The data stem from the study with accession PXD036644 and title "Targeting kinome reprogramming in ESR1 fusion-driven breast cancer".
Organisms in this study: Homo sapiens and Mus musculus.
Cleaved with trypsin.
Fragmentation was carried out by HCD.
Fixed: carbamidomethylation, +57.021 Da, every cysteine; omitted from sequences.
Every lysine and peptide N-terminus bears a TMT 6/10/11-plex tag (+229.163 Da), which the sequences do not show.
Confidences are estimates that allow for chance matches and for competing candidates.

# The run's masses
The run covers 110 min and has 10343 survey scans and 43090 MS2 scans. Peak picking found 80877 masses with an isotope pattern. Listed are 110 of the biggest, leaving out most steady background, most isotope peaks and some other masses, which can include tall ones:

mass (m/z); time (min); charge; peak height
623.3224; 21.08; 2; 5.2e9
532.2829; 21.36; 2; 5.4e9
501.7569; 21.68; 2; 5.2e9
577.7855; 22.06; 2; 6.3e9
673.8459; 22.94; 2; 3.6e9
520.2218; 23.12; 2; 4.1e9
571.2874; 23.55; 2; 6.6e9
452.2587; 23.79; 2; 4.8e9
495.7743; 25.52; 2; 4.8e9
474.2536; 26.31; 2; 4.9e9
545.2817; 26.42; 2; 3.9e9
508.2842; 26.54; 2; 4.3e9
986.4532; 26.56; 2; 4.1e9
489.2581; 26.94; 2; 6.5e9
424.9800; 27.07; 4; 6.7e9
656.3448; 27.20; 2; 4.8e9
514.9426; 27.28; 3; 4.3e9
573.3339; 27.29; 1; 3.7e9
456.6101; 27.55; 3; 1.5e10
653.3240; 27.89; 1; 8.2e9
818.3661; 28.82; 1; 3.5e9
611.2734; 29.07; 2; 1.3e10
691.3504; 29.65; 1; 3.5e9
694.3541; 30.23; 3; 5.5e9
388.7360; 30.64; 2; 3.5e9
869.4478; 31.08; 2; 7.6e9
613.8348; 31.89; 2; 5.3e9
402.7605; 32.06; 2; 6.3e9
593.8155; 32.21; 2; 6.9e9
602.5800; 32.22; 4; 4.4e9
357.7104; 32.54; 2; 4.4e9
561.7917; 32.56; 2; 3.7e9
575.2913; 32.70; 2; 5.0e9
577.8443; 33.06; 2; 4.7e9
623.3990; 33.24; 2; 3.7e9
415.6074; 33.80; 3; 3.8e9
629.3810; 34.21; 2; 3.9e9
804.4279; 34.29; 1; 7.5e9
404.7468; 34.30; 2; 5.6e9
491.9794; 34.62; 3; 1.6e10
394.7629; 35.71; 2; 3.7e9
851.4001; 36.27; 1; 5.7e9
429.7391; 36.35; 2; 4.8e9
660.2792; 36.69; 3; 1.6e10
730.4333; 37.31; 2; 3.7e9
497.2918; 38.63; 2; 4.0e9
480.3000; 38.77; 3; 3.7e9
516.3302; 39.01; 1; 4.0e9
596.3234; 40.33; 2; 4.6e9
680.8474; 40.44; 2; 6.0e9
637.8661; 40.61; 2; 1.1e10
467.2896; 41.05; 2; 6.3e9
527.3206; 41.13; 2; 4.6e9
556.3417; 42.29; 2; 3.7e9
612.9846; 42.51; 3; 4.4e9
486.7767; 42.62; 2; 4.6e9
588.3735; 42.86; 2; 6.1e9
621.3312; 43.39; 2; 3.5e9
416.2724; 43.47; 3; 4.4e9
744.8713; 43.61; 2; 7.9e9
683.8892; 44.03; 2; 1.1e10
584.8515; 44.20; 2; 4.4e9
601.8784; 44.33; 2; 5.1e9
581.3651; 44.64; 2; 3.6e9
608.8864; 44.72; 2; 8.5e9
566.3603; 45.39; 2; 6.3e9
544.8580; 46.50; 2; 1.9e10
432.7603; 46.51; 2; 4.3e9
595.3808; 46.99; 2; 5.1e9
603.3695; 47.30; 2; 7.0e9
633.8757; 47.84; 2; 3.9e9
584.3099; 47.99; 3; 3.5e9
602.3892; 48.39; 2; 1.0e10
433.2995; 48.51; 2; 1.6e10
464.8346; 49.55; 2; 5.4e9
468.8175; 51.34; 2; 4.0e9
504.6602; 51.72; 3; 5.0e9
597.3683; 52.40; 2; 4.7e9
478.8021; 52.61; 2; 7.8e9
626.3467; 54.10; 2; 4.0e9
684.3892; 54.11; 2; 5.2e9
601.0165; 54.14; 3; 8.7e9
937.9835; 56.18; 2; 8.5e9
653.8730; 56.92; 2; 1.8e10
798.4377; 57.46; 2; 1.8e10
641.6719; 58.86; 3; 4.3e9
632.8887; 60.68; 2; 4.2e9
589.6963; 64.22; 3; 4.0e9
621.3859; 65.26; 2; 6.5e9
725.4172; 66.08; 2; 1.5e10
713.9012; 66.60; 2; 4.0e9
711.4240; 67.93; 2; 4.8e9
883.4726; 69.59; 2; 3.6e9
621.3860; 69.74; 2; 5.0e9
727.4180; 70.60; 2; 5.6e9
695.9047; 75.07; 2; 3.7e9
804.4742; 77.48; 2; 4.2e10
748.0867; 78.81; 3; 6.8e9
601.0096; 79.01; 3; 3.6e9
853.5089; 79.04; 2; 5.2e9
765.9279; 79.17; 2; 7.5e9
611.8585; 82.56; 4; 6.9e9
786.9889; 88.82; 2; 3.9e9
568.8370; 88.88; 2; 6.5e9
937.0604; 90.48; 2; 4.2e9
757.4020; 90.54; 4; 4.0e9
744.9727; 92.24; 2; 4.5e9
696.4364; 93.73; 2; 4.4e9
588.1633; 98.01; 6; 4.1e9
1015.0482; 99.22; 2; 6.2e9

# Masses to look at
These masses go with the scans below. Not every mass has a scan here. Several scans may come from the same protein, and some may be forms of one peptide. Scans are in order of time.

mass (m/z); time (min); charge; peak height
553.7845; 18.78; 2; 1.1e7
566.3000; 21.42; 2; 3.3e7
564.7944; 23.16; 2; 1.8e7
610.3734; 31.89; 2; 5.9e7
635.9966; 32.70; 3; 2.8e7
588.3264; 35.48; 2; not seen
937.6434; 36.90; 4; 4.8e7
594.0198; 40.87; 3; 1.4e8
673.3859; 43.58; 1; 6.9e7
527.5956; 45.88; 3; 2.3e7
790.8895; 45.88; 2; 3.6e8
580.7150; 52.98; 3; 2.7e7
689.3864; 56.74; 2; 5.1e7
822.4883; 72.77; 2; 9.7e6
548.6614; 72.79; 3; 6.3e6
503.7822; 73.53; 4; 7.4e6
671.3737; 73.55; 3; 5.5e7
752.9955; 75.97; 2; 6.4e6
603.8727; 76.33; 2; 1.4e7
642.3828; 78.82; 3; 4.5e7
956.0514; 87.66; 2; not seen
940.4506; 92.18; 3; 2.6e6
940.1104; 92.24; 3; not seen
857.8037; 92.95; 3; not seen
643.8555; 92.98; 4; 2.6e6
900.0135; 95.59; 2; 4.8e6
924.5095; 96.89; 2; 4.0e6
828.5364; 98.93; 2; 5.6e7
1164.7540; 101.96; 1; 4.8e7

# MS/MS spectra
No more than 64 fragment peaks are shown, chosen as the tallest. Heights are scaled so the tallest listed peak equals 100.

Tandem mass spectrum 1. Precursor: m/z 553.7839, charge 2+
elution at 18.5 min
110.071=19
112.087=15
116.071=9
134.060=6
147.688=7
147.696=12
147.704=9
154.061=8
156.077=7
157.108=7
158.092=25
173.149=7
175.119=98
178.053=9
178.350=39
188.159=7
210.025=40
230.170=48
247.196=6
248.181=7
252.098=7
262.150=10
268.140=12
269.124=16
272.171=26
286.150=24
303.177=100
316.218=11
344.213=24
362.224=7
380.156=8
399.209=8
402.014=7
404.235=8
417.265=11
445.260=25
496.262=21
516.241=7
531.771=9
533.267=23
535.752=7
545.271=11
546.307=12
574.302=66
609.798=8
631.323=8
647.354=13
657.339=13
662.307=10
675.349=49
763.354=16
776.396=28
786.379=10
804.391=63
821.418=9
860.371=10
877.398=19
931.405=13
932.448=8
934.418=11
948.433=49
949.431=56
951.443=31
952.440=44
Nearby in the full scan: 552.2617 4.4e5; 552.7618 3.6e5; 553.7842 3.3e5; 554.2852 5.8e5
Match: NTETEQR (99%)
From: Unconventional myosin-VI (MYO6, Q9UM54, Homo sapiens)
Explained peaks: 303.177 [y2+], 175.119 [y1+], 574.302 [b3+], 804.391 [b5+], 675.349 [b4+], 230.170 [cleaved tag], 776.396 [a5+], 158.092 [y1-NH3+], 445.260 [b2+], 286.150 [y2-NH3+], 344.213 [b1+], 533.267 [y4+], 763.354 [y6+], 112.087 [imm R-NH3], 657.339 [b4-H2O+], 647.354 [a4+], 546.307 [a3+], 316.218 [a1+], 545.271 [prec-NH3++], 417.265 [a2+], 662.307 [y5+], 786.379 [b5-H2O+], 932.448 [b6+], 157.108 [y1-H2O+], 516.241 [y4-NH3+]

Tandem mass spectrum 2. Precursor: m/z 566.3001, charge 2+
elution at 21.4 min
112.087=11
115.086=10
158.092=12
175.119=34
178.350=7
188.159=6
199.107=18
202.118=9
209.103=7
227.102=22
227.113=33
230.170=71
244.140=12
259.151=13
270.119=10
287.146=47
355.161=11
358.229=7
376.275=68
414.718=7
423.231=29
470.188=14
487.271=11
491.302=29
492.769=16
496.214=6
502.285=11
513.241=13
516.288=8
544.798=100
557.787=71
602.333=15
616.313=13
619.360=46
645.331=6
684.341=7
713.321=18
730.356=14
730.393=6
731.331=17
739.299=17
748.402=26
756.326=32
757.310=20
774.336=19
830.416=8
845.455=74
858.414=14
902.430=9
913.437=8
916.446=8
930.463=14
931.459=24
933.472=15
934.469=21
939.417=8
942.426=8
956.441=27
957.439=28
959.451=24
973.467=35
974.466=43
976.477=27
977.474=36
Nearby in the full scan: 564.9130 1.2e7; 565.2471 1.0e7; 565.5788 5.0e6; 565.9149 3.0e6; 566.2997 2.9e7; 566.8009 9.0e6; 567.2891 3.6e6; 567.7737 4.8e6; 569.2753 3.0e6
Match: QEENQVR (90%)
From: E3 ubiquitin-protein ligase RNF213 (Rnf213, E9Q555, Mus musculus)
Explained peaks: 230.170 [cleaved tag], 557.787 [prec-NH3++], 175.119 [y1+], 858.414 [b5+], 730.356 [b4+], 616.313 [b3+], 158.092 [y1-NH3+], 112.087 [imm R-NH3], 487.271 [b2+], 516.288 [y4+], 830.416 [a5+], 358.229 [b1+], 645.331 [y5+]

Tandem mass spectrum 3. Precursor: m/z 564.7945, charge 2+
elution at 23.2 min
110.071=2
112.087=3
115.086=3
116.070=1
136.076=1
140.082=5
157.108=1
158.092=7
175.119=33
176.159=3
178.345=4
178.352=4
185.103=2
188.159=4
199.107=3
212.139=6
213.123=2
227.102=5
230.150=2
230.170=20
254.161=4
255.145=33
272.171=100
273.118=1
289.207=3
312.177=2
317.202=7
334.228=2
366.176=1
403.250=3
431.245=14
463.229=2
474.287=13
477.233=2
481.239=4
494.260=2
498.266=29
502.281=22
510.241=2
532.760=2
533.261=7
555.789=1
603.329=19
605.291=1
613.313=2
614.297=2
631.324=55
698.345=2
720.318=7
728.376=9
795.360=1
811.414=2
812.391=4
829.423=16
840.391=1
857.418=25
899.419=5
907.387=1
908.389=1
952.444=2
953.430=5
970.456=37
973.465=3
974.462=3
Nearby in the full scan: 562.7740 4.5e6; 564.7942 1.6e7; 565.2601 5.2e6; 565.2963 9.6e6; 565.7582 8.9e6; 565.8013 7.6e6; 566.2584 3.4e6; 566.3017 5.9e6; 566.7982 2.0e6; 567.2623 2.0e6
Match: SNAEPEPR (99%)
From: Septin-8 (SEPTIN8, Q92599, Homo sapiens)
Explained peaks: 272.171 [y2+], 631.324 [b4+], 255.145 [y2-NH3+], 175.119 [y1+], 498.266 [y4+], 857.418 [b6+], 502.281 [b3+], 230.170 [cleaved tag], 603.329 [a4+], 829.423 [a6+], 431.245 [b2+], 474.287 [a3+], 728.376 [b5+], 158.092 [y1-NH3+], 317.202 [b1+], 227.102 [internal EP], 812.391 [y7+], 481.239 [y4-NH3+], 254.161 [y2-H2O+], 112.087 [imm R-NH3], 289.207 [a1+], 403.250 [a2+], 199.107 [internal EP-CO], 698.345 [y6+], 614.297 [b4-NH3+], 613.313 [b4-H2O+], 840.391 [b6-NH3+], 555.789 [prec-H2O++], 157.108 [y1-H2O+], 795.360 [y7-NH3+]

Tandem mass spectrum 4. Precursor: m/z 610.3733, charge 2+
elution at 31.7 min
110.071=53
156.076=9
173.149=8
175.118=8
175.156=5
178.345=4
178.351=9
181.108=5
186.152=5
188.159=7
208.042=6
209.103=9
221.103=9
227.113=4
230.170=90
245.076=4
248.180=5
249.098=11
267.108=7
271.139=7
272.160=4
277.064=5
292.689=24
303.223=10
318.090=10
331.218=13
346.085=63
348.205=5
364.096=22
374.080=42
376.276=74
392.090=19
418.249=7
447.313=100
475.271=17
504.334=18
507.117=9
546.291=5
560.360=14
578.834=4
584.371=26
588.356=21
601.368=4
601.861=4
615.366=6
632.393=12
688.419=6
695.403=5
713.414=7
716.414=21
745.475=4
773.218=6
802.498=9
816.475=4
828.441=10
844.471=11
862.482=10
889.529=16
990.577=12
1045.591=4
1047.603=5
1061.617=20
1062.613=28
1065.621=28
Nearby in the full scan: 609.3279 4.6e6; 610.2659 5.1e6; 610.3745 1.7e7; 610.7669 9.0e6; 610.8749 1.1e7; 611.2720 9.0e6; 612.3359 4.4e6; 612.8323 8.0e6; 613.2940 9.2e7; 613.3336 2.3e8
Match: TSGLQQK (99%)
From: Mortality factor 4-like protein 1 (MORF4L1, Q9UBU8, Homo sapiens)
Explained peaks: 230.170 [cleaved tag], 376.276 [y1+], 716.414 [b5+], 588.356 [b4+], 504.334 [y2+], 475.271 [b3+], 889.529 [y6+], 560.360 [a4+], 331.218 [b1+], 632.393 [y3+], 844.471 [b6+], 303.223 [a1+], 802.498 [y5+], 418.249 [b2+], 615.366 [y3-NH3+], 688.419 [a5+], 745.475 [y4+], 601.368 [prec-H2O++], 601.861 [prec-NH3++], 816.475 [a6+]

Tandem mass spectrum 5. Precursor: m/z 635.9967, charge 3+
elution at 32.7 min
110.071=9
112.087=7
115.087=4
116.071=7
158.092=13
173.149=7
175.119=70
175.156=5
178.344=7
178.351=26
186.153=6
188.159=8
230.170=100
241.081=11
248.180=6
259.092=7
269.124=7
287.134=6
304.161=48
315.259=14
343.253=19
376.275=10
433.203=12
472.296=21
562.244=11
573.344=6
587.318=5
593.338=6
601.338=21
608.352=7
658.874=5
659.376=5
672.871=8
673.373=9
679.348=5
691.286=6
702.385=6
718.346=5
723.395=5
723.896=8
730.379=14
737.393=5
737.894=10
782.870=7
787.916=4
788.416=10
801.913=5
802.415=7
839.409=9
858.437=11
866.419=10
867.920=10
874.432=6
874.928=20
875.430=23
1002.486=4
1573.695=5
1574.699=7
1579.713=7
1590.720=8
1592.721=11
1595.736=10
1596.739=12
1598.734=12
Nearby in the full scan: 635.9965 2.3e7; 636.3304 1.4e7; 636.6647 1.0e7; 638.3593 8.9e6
Match: LEEEQKEEEER (99%)
From: DDRGK domain-containing protein 1 (DDRGK1, Q96HY6, Homo sapiens)
Explained peaks: 230.170 [cleaved tag], 175.119 [y1+], 304.161 [y2+], 472.296 [b2+], 601.338 [b3+], 343.253 [b1+], 730.379 [b4+], 315.259 [a1+], 158.092 [y1-NH3+], 433.203 [y3+], 562.244 [y4+], 858.437 [b5+], 673.373 [b7++ iso1], 672.871 [b7++], 802.415 [b9++ iso1], 608.352 [b6++], 112.087 [imm R-NH3], 573.344 [a3+], 702.385 [a4+], 287.134 [y2-NH3+], 691.286 [y5+], 801.913 [b9++], 737.393 [b8++]

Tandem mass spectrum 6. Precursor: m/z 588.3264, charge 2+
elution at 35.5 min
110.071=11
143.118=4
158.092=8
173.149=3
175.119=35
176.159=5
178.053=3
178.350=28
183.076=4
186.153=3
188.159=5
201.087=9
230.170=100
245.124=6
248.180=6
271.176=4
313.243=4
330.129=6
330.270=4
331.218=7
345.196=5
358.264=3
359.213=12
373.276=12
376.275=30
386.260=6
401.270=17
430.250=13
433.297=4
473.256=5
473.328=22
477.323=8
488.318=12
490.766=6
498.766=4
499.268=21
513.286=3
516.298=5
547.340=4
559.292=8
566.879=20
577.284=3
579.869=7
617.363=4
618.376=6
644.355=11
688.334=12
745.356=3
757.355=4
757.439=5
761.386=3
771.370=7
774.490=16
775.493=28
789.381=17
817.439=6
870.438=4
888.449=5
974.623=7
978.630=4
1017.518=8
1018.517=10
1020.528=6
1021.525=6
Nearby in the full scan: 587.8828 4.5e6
Match: EAEETVLR (99%)
From: Golgin subfamily A member 4 (Golga4, Q91VW5, Mus musculus)
Explained peaks: 230.170 [cleaved tag], 175.119 [y1+], 789.381 [b5+], 430.250 [b2+], 359.213 [b1+], 488.318 [y4+], 688.334 [b4+], 158.092 [y1-NH3+], 559.292 [b3+], 331.218 [a1+], 771.370 [b5-H2O+], 817.439 [y7+], 330.129 [internal AEE], 888.449 [b6+], 271.176 [y2-NH3+], 617.363 [y5+], 870.438 [b6-H2O+], 761.386 [a5+]

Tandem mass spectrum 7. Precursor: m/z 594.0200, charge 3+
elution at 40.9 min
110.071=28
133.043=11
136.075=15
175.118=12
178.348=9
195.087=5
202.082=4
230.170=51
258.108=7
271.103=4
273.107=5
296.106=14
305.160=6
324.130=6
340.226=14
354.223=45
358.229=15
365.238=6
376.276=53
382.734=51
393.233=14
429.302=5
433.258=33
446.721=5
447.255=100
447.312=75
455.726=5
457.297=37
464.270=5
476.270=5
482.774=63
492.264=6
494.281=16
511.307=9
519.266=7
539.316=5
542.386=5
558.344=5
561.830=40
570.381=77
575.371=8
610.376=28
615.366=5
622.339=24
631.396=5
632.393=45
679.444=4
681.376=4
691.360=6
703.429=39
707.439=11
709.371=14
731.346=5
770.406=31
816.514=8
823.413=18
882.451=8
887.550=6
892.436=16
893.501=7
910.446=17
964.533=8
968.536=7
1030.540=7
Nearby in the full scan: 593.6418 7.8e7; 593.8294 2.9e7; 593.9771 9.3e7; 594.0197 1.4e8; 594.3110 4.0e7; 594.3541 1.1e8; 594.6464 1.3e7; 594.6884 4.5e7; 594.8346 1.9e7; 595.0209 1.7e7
Match: QVLHGEALAGQAK (99%)
From: Adenylyltransferase and sulfurtransferase MOCS3 (MOCS3, O95396, Homo sapiens)
Explained peaks: 447.255 [b6++], 570.381 [b3+], 447.312 [y2+], 482.774 [b7++], 376.276 [y1+], 382.734 [b5++], 230.170 [cleaved tag], 354.223 [b4++], 632.393 [y4+], 703.429 [y5+], 457.297 [b2+], 110.071 [imm H], 358.229 [b1+], 707.439 [b4+], 575.371 [y3+], 816.514 [y6+], 964.533 [b7+], 258.108 [internal GEA], 893.501 [b6+], 887.550 [y7+], 324.130 [internal HGE], 539.316 [b8++], 429.302 [a2+], 195.087 [internal HG], 542.386 [a3+], 558.344 [y3-NH3+], 615.366 [y4-NH3+], 679.444 [a4+]

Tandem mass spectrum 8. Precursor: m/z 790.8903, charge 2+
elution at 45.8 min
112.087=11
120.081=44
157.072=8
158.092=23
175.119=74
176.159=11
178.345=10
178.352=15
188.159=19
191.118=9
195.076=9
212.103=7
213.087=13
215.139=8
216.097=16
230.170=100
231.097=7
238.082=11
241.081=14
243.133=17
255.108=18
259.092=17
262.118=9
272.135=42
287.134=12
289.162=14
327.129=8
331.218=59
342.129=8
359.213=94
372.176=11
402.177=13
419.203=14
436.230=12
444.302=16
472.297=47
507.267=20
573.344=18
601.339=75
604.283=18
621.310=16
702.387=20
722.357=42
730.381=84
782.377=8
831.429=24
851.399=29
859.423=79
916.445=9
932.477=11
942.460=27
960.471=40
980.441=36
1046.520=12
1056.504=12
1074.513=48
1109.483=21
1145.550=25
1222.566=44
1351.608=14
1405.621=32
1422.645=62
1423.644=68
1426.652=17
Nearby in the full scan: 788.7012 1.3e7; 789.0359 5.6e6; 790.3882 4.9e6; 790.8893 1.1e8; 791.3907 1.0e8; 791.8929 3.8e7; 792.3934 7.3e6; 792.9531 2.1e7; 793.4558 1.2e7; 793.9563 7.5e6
Match: ELEEETNAFNR (99%)
From: Septin-8 (SEPTIN8, Q92599, Homo sapiens)
Explained peaks: 230.170 [cleaved tag], 359.213 [b1+], 730.381 [b4+], 859.423 [b5+], 601.339 [b3+], 175.119 [y1+], 331.218 [a1+], 1074.513 [b7+], 472.297 [b2+], 1222.566 [y10+], 120.081 [imm F], 722.357 [y6+], 272.135 [y2-NH3+], 960.471 [b6+], 980.441 [y8+], 851.399 [y7+], 942.460 [b6-H2O+], 1145.550 [b8+], 831.429 [a5+], 158.092 [y1-NH3+], 1109.483 [y9+], 507.267 [y4+], 702.387 [a4+], 573.344 [a3+], 604.283 [y5-NH3+], 259.092 [internal EE], 243.133 [internal LE], 216.097 [internal TN], 444.302 [a2+], 621.310 [y5+], 241.081 [internal EE-H2O], 419.203 [y3-NH3+], 289.162 [y2+], 213.087 [internal ET-H2O], 1046.520 [a7+], 436.230 [y3+], 1056.504 [b7-H2O+], 287.134 [internal TNA], 372.176 [internal LEE], 932.477 [a6+], 112.087 [imm R-NH3], 262.118 [internal FN], 215.139 [internal LE-CO], 782.377 [prec-NH3++], 231.097 [internal ET]

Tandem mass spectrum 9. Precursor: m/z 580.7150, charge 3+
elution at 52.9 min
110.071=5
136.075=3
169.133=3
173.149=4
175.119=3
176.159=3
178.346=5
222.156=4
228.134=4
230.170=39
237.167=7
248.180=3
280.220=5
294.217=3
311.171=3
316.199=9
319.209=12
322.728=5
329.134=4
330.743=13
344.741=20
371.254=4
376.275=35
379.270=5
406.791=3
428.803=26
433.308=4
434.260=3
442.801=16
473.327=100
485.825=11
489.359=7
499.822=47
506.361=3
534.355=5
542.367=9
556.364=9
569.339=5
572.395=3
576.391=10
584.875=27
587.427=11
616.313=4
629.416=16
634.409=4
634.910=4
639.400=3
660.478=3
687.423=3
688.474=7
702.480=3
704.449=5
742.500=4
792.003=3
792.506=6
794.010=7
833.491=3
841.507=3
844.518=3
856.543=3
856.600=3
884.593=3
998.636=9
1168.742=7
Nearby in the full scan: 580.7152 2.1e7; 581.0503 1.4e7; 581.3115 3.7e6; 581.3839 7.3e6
Match: KTPVNIGVPK (99%)
From: Whey acidic protein (Wap, P01173, Mus musculus)
Explained peaks: 473.327 [y2+], 499.822 [b5++], 230.170 [cleaved tag], 376.275 [y1+], 584.875 [b7++], 344.741 [b2++], 442.801 [b4++], 629.416 [y4+], 319.209 [y7+++], 587.427 [b1+], 556.364 [b6++], 998.636 [b5+], 1168.742 [b7+], 237.167 [y2++], 688.474 [b2+], 634.910 [b8++ iso1], 634.409 [b8++], 742.500 [y5+], 228.134 [internal NI], 294.217 [b1++], 660.478 [a2+], 572.395 [y3+], 884.593 [b4+], 856.543 [y6+], 856.600 [a4+], 311.171 [internal PVN]

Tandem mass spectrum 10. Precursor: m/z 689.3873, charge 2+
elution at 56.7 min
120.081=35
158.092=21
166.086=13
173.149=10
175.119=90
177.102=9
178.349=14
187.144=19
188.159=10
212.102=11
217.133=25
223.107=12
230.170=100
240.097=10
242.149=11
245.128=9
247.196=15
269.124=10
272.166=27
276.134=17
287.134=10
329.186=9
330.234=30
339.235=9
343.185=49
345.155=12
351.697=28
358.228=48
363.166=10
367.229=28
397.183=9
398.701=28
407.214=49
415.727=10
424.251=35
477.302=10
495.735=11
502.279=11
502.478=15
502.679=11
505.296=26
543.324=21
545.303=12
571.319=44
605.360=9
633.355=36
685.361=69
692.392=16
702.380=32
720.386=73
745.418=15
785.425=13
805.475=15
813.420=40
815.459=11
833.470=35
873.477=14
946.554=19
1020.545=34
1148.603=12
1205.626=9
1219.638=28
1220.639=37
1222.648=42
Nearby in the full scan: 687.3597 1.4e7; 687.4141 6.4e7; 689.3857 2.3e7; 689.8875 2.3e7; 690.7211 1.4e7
Match: QFQSILQER (99%)
From: Putative ATP-dependent RNA helicase DHX57 (DHX57, Q6P158, Homo sapiens)
Explained peaks: 230.170 [cleaved tag], 175.119 [y1+], 720.386 [b4+], 358.228 [b1+], 633.355 [b3+], 120.081 [imm F], 833.470 [b5+], 1020.545 [y8+], 702.380 [b4-H2O+], 330.234 [a1+], 505.296 [b2+], 158.092 [y1-NH3+], 946.554 [b6+], 692.392 [a4+], 745.418 [y6+], 805.475 [a5+], 873.477 [y7+], 545.303 [y4+], 345.155 [internal FQS-H2O], 815.459 [b5-H2O+], 477.302 [a2+], 287.134 [y2-NH3+], 363.166 [internal FQS], 605.360 [a3+]

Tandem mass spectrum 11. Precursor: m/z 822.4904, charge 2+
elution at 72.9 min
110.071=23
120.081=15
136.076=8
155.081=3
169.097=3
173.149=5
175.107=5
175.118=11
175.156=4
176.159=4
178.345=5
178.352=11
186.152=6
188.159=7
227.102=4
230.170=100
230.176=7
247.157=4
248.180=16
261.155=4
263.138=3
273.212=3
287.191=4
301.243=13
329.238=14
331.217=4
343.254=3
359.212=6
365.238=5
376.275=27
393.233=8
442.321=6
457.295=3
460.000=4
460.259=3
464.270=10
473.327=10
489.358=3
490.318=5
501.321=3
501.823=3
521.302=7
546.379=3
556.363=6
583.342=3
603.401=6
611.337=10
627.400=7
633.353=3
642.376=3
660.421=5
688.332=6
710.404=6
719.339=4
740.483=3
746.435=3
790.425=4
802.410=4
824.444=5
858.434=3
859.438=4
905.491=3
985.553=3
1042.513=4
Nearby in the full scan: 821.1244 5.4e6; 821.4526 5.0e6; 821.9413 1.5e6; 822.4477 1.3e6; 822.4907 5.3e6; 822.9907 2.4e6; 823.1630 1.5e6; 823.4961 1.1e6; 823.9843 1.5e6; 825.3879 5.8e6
Match: VLNAIEDNGLK (99%)
From: Arylsulfatase D (ARSD, P51689, Homo sapiens)
Explained peaks: 230.170 [cleaved tag], 376.275 [y1+], 329.238 [b1+], 301.243 [a1+], 627.400 [b4+], 556.363 [b3+], 442.321 [b2+], 660.421 [y4+], 546.379 [y3+], 489.358 [y2+], 740.483 [b5+]

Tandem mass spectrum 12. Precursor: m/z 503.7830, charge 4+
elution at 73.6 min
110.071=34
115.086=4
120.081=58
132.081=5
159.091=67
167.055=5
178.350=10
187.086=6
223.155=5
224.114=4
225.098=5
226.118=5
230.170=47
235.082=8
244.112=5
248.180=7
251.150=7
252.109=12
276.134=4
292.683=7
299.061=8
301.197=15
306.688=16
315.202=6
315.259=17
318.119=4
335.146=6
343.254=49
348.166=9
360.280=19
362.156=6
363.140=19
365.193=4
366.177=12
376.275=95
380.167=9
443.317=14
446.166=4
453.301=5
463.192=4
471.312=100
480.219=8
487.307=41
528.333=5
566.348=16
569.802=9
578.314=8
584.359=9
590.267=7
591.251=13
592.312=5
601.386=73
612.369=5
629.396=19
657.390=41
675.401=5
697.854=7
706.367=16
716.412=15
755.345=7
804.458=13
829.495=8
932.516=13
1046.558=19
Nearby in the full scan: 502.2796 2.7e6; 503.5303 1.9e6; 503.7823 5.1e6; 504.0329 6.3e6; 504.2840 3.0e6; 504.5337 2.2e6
Match: LQWFQNHLDPQK (99%)
From: Translation machinery-associated protein 16 (TMA16, Q96EY4, Homo sapiens)
Explained peaks: 471.312 [b2+], 376.275 [y1+], 601.386 [y3+], 159.091 [imm W], 120.081 [imm F], 343.254 [b1+], 230.170 [cleaved tag], 657.390 [b3+], 487.307 [y2-NH3+], 110.071 [imm H], 629.396 [a3+], 1046.558 [b6+], 315.259 [a1+], 706.367 [b9++], 716.412 [y4+], 301.197 [y3++], 443.317 [a2+], 804.458 [b4+], 932.516 [b5+], 366.177 [internal HLD], 252.109 [internal NH], 584.359 [y3-NH3+], 380.167 [internal QNH], 480.219 [internal NHLD], 829.495 [y5+], 251.150 [internal HL], 590.267 [internal QWFQ], 697.854 [b9-NH3++], 292.683 [y3-NH3++], 592.312 [b7++], 223.155 [internal HL-CO], 453.301 [b2-H2O+], 226.118 [internal PQ], 224.114 [internal NH-CO], 276.134 [internal FQ], 365.193 [internal NHL]

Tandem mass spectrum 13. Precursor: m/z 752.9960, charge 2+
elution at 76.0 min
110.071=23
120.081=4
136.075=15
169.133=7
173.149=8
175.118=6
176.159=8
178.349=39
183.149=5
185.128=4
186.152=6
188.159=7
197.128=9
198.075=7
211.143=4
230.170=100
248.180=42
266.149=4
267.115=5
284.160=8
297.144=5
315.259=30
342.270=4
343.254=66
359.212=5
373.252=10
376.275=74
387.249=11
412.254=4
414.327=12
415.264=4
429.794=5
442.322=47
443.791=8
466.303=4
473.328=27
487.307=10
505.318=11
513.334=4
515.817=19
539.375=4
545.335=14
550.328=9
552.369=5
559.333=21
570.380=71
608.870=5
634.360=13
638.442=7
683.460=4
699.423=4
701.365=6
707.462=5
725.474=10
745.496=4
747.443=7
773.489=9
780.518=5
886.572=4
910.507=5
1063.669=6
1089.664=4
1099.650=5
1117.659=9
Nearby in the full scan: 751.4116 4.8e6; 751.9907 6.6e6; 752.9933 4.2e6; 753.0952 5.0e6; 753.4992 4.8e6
Match: LVPVSPLPPK (99%)
From: Adenylyltransferase and sulfurtransferase MOCS3 (MOCS3, O95396, Homo sapiens)
Explained peaks: 230.170 [cleaved tag], 376.275 [y1+], 570.380 [y3+], 343.254 [b1+], 442.322 [b2+], 315.259 [a1+], 473.328 [y2+], 414.327 [a2+], 725.474 [b5+], 197.128 [internal VP], 284.160 [internal PVS], 169.133 [internal VP-CO], 638.442 [b4+], 1063.669 [y8+], 183.149 [internal PL-CO], 707.462 [b5-H2O+], 552.369 [y3-H2O+], 780.518 [y5+], 211.143 [internal PL], 539.375 [b3+], 266.149 [internal PVS-H2O], 683.460 [y4+]

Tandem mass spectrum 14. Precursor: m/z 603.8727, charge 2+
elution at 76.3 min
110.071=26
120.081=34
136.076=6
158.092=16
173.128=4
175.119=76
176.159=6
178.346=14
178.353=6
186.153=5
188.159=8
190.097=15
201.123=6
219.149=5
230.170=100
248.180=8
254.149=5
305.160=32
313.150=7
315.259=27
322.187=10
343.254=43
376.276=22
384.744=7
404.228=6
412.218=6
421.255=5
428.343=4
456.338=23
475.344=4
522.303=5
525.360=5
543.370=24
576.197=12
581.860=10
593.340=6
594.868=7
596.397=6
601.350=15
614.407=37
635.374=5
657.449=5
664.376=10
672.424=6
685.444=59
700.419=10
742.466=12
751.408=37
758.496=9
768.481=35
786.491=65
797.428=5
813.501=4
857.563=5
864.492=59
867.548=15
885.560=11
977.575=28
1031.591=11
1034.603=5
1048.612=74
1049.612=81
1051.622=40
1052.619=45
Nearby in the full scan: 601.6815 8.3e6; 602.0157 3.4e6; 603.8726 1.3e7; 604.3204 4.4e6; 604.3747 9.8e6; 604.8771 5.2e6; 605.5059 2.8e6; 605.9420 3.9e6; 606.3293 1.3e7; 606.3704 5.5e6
Match: LLSAATVFR (99%)
From: E3 ubiquitin-protein ligase RNF213 (Rnf213, E9Q555, Mus musculus)
Explained peaks: 230.170 [cleaved tag], 175.119 [y1+], 786.491 [b6+], 685.444 [b5+], 864.492 [y8+], 343.254 [b1+], 614.407 [b4+], 751.408 [y7+], 768.481 [b6-H2O+], 120.081 [imm F], 305.160 [y2-NH3+], 315.259 [a1+], 543.370 [b3+], 456.338 [b2+], 158.092 [y1-NH3+], 867.548 [b7-H2O+], 885.560 [b7+], 664.376 [y6+], 322.187 [y2+], 758.496 [a6+], 594.868 [prec-H2O++], 201.123 [internal LS], 596.397 [b4-H2O+], 593.340 [y5+], 404.228 [y3-NH3+], 657.449 [a5+], 857.563 [a7+], 421.255 [y3+], 522.303 [y4+], 525.360 [b3-H2O+], 428.343 [a2+], 173.128 [internal LS-CO]

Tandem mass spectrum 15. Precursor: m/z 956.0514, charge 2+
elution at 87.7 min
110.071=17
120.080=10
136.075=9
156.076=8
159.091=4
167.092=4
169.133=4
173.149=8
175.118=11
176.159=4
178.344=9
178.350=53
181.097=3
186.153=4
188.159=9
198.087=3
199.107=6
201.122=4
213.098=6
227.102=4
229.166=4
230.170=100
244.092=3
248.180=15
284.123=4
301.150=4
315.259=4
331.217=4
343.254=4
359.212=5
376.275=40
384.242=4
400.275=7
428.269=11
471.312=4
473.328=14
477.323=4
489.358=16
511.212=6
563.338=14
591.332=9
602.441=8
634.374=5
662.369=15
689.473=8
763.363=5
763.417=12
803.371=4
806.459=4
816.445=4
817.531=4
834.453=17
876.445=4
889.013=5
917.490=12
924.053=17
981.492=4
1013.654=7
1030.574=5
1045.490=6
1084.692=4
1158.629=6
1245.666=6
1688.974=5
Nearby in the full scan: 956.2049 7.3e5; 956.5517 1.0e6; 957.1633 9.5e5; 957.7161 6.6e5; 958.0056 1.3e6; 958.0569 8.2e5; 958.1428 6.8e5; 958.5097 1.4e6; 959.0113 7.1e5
Match: PTYATAM(+15.99)LQSLLK (98%)
From: Unconventional myosin-VI (MYO6, Q9UM54, Homo sapiens)
Explained peaks: 230.170 [cleaved tag], 376.275 [y1+], 834.453 [b6+], 924.053 [prec-CH4SO++], 489.358 [y2+], 662.369 [b4+], 563.338 [a3+], 763.417 [b5+], 917.490 [b7-CH4SO+], 428.269 [b2+], 591.332 [b3+], 136.075 [imm Y], 689.473 [y4+], 602.441 [y3+], 400.275 [a2+], 1013.654 [y7-CH4SO+], 1245.666 [b10-CH4SO+], 1158.629 [b9-CH4SO+], 634.374 [a4+], 1030.574 [b8-CH4SO+], 806.459 [a6+], 817.531 [y5+], 1084.692 [y8-CH4SO+], 816.445 [b6-H2O+], 981.492 [b7+]

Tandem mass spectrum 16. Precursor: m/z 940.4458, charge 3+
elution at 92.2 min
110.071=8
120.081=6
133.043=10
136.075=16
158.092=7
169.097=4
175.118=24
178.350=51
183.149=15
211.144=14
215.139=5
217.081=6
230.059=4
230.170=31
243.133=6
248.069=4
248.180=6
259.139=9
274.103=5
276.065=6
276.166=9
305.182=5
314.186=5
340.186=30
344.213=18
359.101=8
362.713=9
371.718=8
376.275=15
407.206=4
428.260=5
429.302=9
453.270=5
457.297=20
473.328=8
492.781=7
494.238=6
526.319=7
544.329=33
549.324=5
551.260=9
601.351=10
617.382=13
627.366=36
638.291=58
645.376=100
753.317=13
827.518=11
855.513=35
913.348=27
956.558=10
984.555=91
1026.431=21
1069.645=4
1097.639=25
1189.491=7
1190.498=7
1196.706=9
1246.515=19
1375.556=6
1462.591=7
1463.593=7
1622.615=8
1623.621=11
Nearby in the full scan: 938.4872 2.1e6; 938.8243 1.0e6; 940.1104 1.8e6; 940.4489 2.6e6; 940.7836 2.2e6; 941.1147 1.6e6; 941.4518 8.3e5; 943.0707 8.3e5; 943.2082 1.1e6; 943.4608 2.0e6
Match: NLSTPLELVCSEGYLCDSGSMTR picked at isotope +1 (99%)
From: E3 ubiquitin-protein ligase RNF213 (Rnf213, E9Q555, Mus musculus)
Explained peaks: 645.376 [b4+], 984.555 [b7+], 638.291 [y6+], 627.366 [b4-H2O+], 855.513 [b6+], 544.329 [b3+], 230.170 [cleaved tag], 340.186 [internal PLE], 913.348 [y8+], 1097.639 [b8+], 175.118 [y1+], 1026.431 [y9+], 457.297 [b2+], 1246.515 [y11+], 344.213 [b1+], 136.075 [imm Y], 183.149 [internal PL-CO], 211.144 [internal PL], 617.382 [a4+], 753.317 [y7+], 1623.621 [y14+ iso1], 827.518 [a6+], 133.043 [imm C(cam)], 956.558 [a7+], 429.302 [a2+], 1196.706 [b9+], 551.260 [y5+], 259.139 [y2-NH3+], 276.166 [y2+], 1622.615 [y14+], 1190.498 [y10+ iso1], 1189.491 [y10+], 526.319 [b3-H2O+], 1463.593 [y13+ iso1], 158.092 [y1-NH3+], 1462.591 [y13+], 276.065 [internal CD], 494.238 [y4+], 217.081 [internal SE], 1375.556 [y12+], 243.133 [internal LE], 274.103 [internal SEG], 453.270 [internal PLEL], 215.139 [internal LE-CO], 248.069 [internal CS], 1069.645 [a8+], 407.206 [y3+], 230.059 [internal CS-H2O]

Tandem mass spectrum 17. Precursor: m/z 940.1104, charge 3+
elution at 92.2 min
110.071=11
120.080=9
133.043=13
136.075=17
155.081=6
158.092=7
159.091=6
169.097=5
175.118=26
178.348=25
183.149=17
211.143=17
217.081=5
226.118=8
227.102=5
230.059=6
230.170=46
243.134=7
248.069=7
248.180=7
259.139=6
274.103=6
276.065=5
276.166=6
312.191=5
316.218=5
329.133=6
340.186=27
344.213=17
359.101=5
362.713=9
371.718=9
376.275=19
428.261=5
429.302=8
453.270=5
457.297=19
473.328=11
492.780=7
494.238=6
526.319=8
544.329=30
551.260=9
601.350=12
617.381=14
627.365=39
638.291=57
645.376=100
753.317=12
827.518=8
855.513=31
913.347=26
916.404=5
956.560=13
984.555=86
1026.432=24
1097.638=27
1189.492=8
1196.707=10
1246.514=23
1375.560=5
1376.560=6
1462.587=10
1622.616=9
Match: NLSTPLELVCSEGYLCDSGSMTR (99%)
From: E3 ubiquitin-protein ligase RNF213 (Rnf213, E9Q555, Mus musculus)
Explained peaks: 645.376 [b4+], 984.555 [b7+], 638.291 [y6+], 230.170 [cleaved tag], 627.365 [b4-H2O+], 855.513 [b6+], 544.329 [b3+], 1097.638 [b8+], 340.186 [internal PLE], 175.118 [y1+], 913.347 [y8+], 1026.432 [y9+], 1246.514 [y11+], 457.297 [b2+], 183.149 [internal PL-CO], 136.075 [imm Y], 344.213 [b1+], 211.143 [internal PL], 617.381 [a4+], 133.043 [imm C(cam)], 956.560 [a7+], 753.317 [y7+], 1196.707 [b9+], 1462.587 [y13+], 551.260 [y5+], 1622.616 [y14+], 429.302 [a2+], 1189.492 [y10+], 526.319 [b3-H2O+], 827.518 [a6+], 243.134 [internal LE], 248.069 [internal CS], 158.092 [y1-NH3+], 259.139 [y2-NH3+], 276.166 [y2+], 1376.560 [y12+ iso1], 230.059 [internal CS-H2O], 494.238 [y4+], 274.103 [internal SEG], 276.065 [internal CD], 217.081 [internal SE], 312.191 [internal TPL], 1375.560 [y12+], 316.218 [a1+], 453.270 [internal PLEL]

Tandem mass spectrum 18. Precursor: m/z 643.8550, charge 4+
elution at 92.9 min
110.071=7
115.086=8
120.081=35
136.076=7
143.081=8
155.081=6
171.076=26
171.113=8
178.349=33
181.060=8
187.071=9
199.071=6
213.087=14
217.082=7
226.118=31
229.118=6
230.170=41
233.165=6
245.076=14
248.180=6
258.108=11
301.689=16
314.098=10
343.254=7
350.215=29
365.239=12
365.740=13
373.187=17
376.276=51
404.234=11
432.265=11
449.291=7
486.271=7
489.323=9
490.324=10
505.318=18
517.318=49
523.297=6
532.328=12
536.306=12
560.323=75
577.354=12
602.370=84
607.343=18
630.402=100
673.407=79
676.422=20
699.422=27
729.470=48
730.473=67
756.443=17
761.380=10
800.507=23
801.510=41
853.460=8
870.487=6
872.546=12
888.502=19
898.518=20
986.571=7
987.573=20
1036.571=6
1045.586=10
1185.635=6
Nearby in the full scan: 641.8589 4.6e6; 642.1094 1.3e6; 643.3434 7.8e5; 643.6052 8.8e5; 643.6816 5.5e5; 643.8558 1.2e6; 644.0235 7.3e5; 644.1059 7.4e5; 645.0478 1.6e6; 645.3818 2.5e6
Match: TTQIPQFILDDSLNGPPEK picked at isotope +1 (98%)
From: Putative ATP-dependent RNA helicase DHX57 (DHX57, Q6P158, Homo sapiens)
Explained peaks: 602.370 [y3+], 673.407 [b4+], 560.323 [b3+], 376.276 [y1+], 230.170 [cleaved tag], 120.081 [imm F], 350.215 [y4++], 699.422 [y4+], 898.518 [b6+], 505.318 [y2+], 373.187 [internal PQF], 756.443 [y5+], 301.689 [y3++], 532.328 [a3+], 432.265 [b2+], 1045.586 [b7+], 853.460 [y6-NH3+], 486.271 [internal IPQF], 870.487 [y6+], 1185.635 [y9+]

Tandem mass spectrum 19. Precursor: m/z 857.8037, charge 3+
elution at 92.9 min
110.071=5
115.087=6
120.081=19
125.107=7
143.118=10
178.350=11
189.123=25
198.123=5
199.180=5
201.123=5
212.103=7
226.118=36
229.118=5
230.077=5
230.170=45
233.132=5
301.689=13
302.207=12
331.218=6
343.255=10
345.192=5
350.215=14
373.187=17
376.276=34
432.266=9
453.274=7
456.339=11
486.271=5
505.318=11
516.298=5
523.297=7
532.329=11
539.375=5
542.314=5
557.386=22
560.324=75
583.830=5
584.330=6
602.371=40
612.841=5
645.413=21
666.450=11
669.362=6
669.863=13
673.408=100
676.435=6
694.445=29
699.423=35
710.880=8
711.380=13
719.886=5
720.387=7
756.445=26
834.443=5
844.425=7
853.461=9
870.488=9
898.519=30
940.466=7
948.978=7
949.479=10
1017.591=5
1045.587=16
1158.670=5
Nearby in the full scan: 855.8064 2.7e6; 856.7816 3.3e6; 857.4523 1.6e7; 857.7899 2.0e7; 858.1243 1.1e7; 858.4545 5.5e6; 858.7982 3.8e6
Match: TTQIPQFILDDSLNGPPEK (99%)
From: Putative ATP-dependent RNA helicase DHX57 (DHX57, Q6P158, Homo sapiens)
Explained peaks: 673.408 [b4+], 560.324 [b3+], 230.170 [cleaved tag], 602.371 [y3+], 226.118 [internal PQ], 699.423 [y4+], 376.276 [y1+], 898.519 [b6+], 756.445 [y5+], 645.413 [a4+], 120.081 [imm F], 373.187 [internal PQF], 1045.587 [b7+], 350.215 [y4++], 301.689 [y3++], 505.318 [y2+], 532.329 [a3+], 853.461 [y6-NH3+], 870.488 [y6+], 432.266 [b2+], 331.218 [b1+], 229.118 [internal LD], 542.314 [b3-H2O+], 486.271 [internal IPQF], 1158.670 [b8+], 1017.591 [a7+], 198.123 [internal PQ-CO], 201.123 [internal SL]

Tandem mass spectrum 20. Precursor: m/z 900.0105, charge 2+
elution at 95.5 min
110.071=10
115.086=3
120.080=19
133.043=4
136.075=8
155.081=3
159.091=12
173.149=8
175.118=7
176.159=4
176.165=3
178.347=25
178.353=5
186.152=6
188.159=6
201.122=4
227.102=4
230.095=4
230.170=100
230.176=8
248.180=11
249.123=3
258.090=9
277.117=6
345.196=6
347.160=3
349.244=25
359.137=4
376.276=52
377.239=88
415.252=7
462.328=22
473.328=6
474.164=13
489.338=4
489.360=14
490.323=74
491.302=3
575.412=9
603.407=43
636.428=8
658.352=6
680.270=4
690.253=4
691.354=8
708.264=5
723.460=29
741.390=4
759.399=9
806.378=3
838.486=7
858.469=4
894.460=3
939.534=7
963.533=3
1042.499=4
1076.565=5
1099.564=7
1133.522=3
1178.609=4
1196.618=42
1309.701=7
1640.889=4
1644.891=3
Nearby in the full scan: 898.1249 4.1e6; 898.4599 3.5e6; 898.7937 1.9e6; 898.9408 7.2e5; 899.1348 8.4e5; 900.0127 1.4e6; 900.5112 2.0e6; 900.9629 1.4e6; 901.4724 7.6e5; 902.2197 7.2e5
Match: FILPCTDSFIK (99%)
From: Stomatin (STOM, P27105, Homo sapiens)
Explained peaks: 230.170 [cleaved tag], 377.239 [b1+], 490.323 [b2+], 376.276 [y1+], 603.407 [b3+], 1196.618 [y8+], 723.460 [y4+], 349.244 [a1+], 462.328 [a2+], 120.080 [imm F], 489.360 [y2+], 474.164 [internal PCTD], 575.412 [a3+], 258.090 [internal PC], 636.428 [y3+], 939.534 [y6+], 1099.564 [y7+], 1309.701 [y9+], 838.486 [y5+], 1076.565 [b7+], 708.264 [internal PCTDSF], 230.095 [internal PC-CO], 133.043 [imm C(cam)], 1178.609 [y8-H2O+], 359.137 [internal PCT]

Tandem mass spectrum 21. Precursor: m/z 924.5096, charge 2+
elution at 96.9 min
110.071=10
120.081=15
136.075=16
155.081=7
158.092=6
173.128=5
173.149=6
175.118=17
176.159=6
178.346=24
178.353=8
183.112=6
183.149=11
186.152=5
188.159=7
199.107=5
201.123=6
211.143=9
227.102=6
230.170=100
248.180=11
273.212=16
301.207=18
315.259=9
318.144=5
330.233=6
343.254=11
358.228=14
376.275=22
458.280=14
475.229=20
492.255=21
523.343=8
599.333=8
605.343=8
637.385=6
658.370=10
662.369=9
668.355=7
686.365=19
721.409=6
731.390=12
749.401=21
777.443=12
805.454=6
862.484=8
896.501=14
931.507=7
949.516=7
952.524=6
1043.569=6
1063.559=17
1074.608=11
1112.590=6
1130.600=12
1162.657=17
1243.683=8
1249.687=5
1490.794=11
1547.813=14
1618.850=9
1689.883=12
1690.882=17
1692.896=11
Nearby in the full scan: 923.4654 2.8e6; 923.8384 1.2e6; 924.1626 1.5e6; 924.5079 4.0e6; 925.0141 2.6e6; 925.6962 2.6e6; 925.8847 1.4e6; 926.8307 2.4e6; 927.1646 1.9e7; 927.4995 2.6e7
Match: AGPGSSPLFSLLPGYR (99%)
From: Nonsense-mediated mRNA decay factor SMG9 (SMG9, Q9H0W8, Homo sapiens)
Explained peaks: 230.170 [cleaved tag], 492.255 [y4+], 475.229 [y4-NH3+], 686.365 [b6+], 301.207 [b1+], 1162.657 [y10+], 175.118 [y1+], 273.212 [a1+], 136.075 [imm Y], 120.081 [imm F], 896.501 [b8+], 358.228 [b2+], 1547.813 [y15+], 1130.600 [b10+], 1490.794 [y14+], 658.370 [a6+], 605.343 [y5+], 599.333 [b5+], 1243.683 [b11+], 668.355 [b6-H2O+], 1043.569 [b9+], 1112.590 [b10-H2O+], 952.524 [y8+], 805.454 [y7+], 330.233 [a2+], 158.092 [y1-NH3+], 1249.687 [y11+], 318.144 [internal PGY]

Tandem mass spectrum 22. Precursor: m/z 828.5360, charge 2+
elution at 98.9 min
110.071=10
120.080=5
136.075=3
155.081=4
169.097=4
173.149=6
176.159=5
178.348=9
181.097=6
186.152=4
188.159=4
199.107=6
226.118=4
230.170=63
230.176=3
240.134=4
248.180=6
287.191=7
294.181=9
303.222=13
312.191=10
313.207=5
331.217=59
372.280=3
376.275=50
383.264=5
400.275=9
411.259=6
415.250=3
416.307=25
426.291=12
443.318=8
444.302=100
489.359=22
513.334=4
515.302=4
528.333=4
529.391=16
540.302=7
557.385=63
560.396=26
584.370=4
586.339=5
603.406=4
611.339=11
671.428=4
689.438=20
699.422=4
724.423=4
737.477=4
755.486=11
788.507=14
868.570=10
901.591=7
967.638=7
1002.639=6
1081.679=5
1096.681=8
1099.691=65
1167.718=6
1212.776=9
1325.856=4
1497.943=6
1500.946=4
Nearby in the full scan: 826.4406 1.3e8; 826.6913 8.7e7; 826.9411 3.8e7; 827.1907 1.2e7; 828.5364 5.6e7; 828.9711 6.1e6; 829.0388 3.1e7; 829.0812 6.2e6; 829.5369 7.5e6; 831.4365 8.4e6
Match: TIIPTLVEAIK (99%)
From: DNA fragmentation factor subunit beta (DFFB, O76075, Homo sapiens)
Explained peaks: 444.302 [b2+], 1099.691 [y8+], 557.385 [b3+], 230.170 [cleaved tag], 331.217 [b1+], 376.275 [y1+], 560.396 [y3+], 416.307 [a2+], 489.359 [y2+], 689.438 [y4+], 529.391 [a3+], 788.507 [y5+], 303.222 [a1+], 426.291 [b2-H2O+], 755.486 [b5+], 611.339 [internal PTLVEA], 868.570 [b6+], 312.191 [internal IPT], 1212.776 [y9+], 294.181 [internal IPT-H2O], 1096.681 [b8+], 901.591 [y6+], 540.302 [internal PTLVE], 967.638 [b7+], 411.259 [internal PTLV], 1002.639 [y7+], 199.107 [internal PT], 1167.718 [b9+], 181.097 [internal PT-H2O], 1081.679 [y8-H2O+], 671.428 [y4-H2O+], 737.477 [b5-H2O+], 1325.856 [y10+]

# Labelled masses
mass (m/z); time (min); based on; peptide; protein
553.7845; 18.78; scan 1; NTETEQR; MYO6
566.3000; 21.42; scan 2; QEENQVR; Rnf213
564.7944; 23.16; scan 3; SNAEPEPR; SEPTIN8
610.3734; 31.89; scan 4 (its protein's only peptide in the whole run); TSGLQQK; MORF4L1 (rests on one peptide)
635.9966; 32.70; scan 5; LEEEQKEEEER; DDRGK1
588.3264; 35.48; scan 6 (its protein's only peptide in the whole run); EAEETVLR; Golga4 (rests on one peptide)
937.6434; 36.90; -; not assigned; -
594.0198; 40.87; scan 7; QVLHGEALAGQAK; MOCS3
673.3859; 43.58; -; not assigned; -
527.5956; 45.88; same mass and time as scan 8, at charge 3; ELEEETNAFNR; SEPTIN8
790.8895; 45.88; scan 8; ELEEETNAFNR; SEPTIN8
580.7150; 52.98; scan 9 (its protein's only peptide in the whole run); KTPVNIGVPK; Wap (rests on one peptide)
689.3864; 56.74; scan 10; QFQSILQER; DHX57
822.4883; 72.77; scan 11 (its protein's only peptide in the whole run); VLNAIEDNGLK; ARSD (rests on one peptide)
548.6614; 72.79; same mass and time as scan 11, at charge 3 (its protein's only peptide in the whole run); VLNAIEDNGLK; ARSD (rests on one peptide)
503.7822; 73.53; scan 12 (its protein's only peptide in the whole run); LQWFQNHLDPQK; TMA16 (rests on one peptide)
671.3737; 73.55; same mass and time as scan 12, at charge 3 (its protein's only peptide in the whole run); LQWFQNHLDPQK; TMA16 (rests on one peptide)
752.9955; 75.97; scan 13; LVPVSPLPPK; MOCS3
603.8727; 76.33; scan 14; LLSAATVFR; Rnf213
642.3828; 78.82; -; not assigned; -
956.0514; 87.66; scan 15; PTYATAM(+15.99)LQSLLK; MYO6
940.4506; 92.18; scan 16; NLSTPLELVCSEGYLCDSGSMTR picked at isotope +1; Rnf213
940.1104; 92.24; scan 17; NLSTPLELVCSEGYLCDSGSMTR; Rnf213
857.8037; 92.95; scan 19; TTQIPQFILDDSLNGPPEK; DHX57
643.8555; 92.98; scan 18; TTQIPQFILDDSLNGPPEK picked at isotope +1; DHX57
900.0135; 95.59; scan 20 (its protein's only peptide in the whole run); FILPCTDSFIK; STOM (rests on one peptide)
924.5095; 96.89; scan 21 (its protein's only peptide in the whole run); AGPGSSPLFSLLPGYR; SMG9 (rests on one peptide)
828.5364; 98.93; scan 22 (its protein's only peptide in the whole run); TIIPTLVEAIK; DFFB (rests on one peptide)
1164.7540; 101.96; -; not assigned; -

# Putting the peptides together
- Scans 1 and 15: 2 peptides of Unconventional myosin-VI (MYO6, Q9UM54, Homo sapiens). These scans cover residues 1132-1138 and 1282-1294 of its 1294 residues.
- Scans 2, 14, 16 and 17: 3 peptides of E3 ubiquitin-protein ligase RNF213 (Rnf213, E9Q555, Mus musculus). These scans cover residues 1935-1943, 3538-3544 and 3838-3860 of its 5148 residues.
- Scans 3 and 8: 2 peptides of Septin-8 (SEPTIN8, Q92599, Homo sapiens). These scans cover residues 10-17 and 390-400 of its 483 residues.
- Scans 7 and 13: 2 peptides of Adenylyltransferase and sulfurtransferase MOCS3 (MOCS3, O95396, Homo sapiens). These scans cover residues 43-52 and 125-137 of its 460 residues.
- Scans 10, 18 and 19: 2 peptides of Putative ATP-dependent RNA helicase DHX57 (DHX57, Q6P158, Homo sapiens). These scans cover residues 533-541 and 574-592 of its 1386 residues.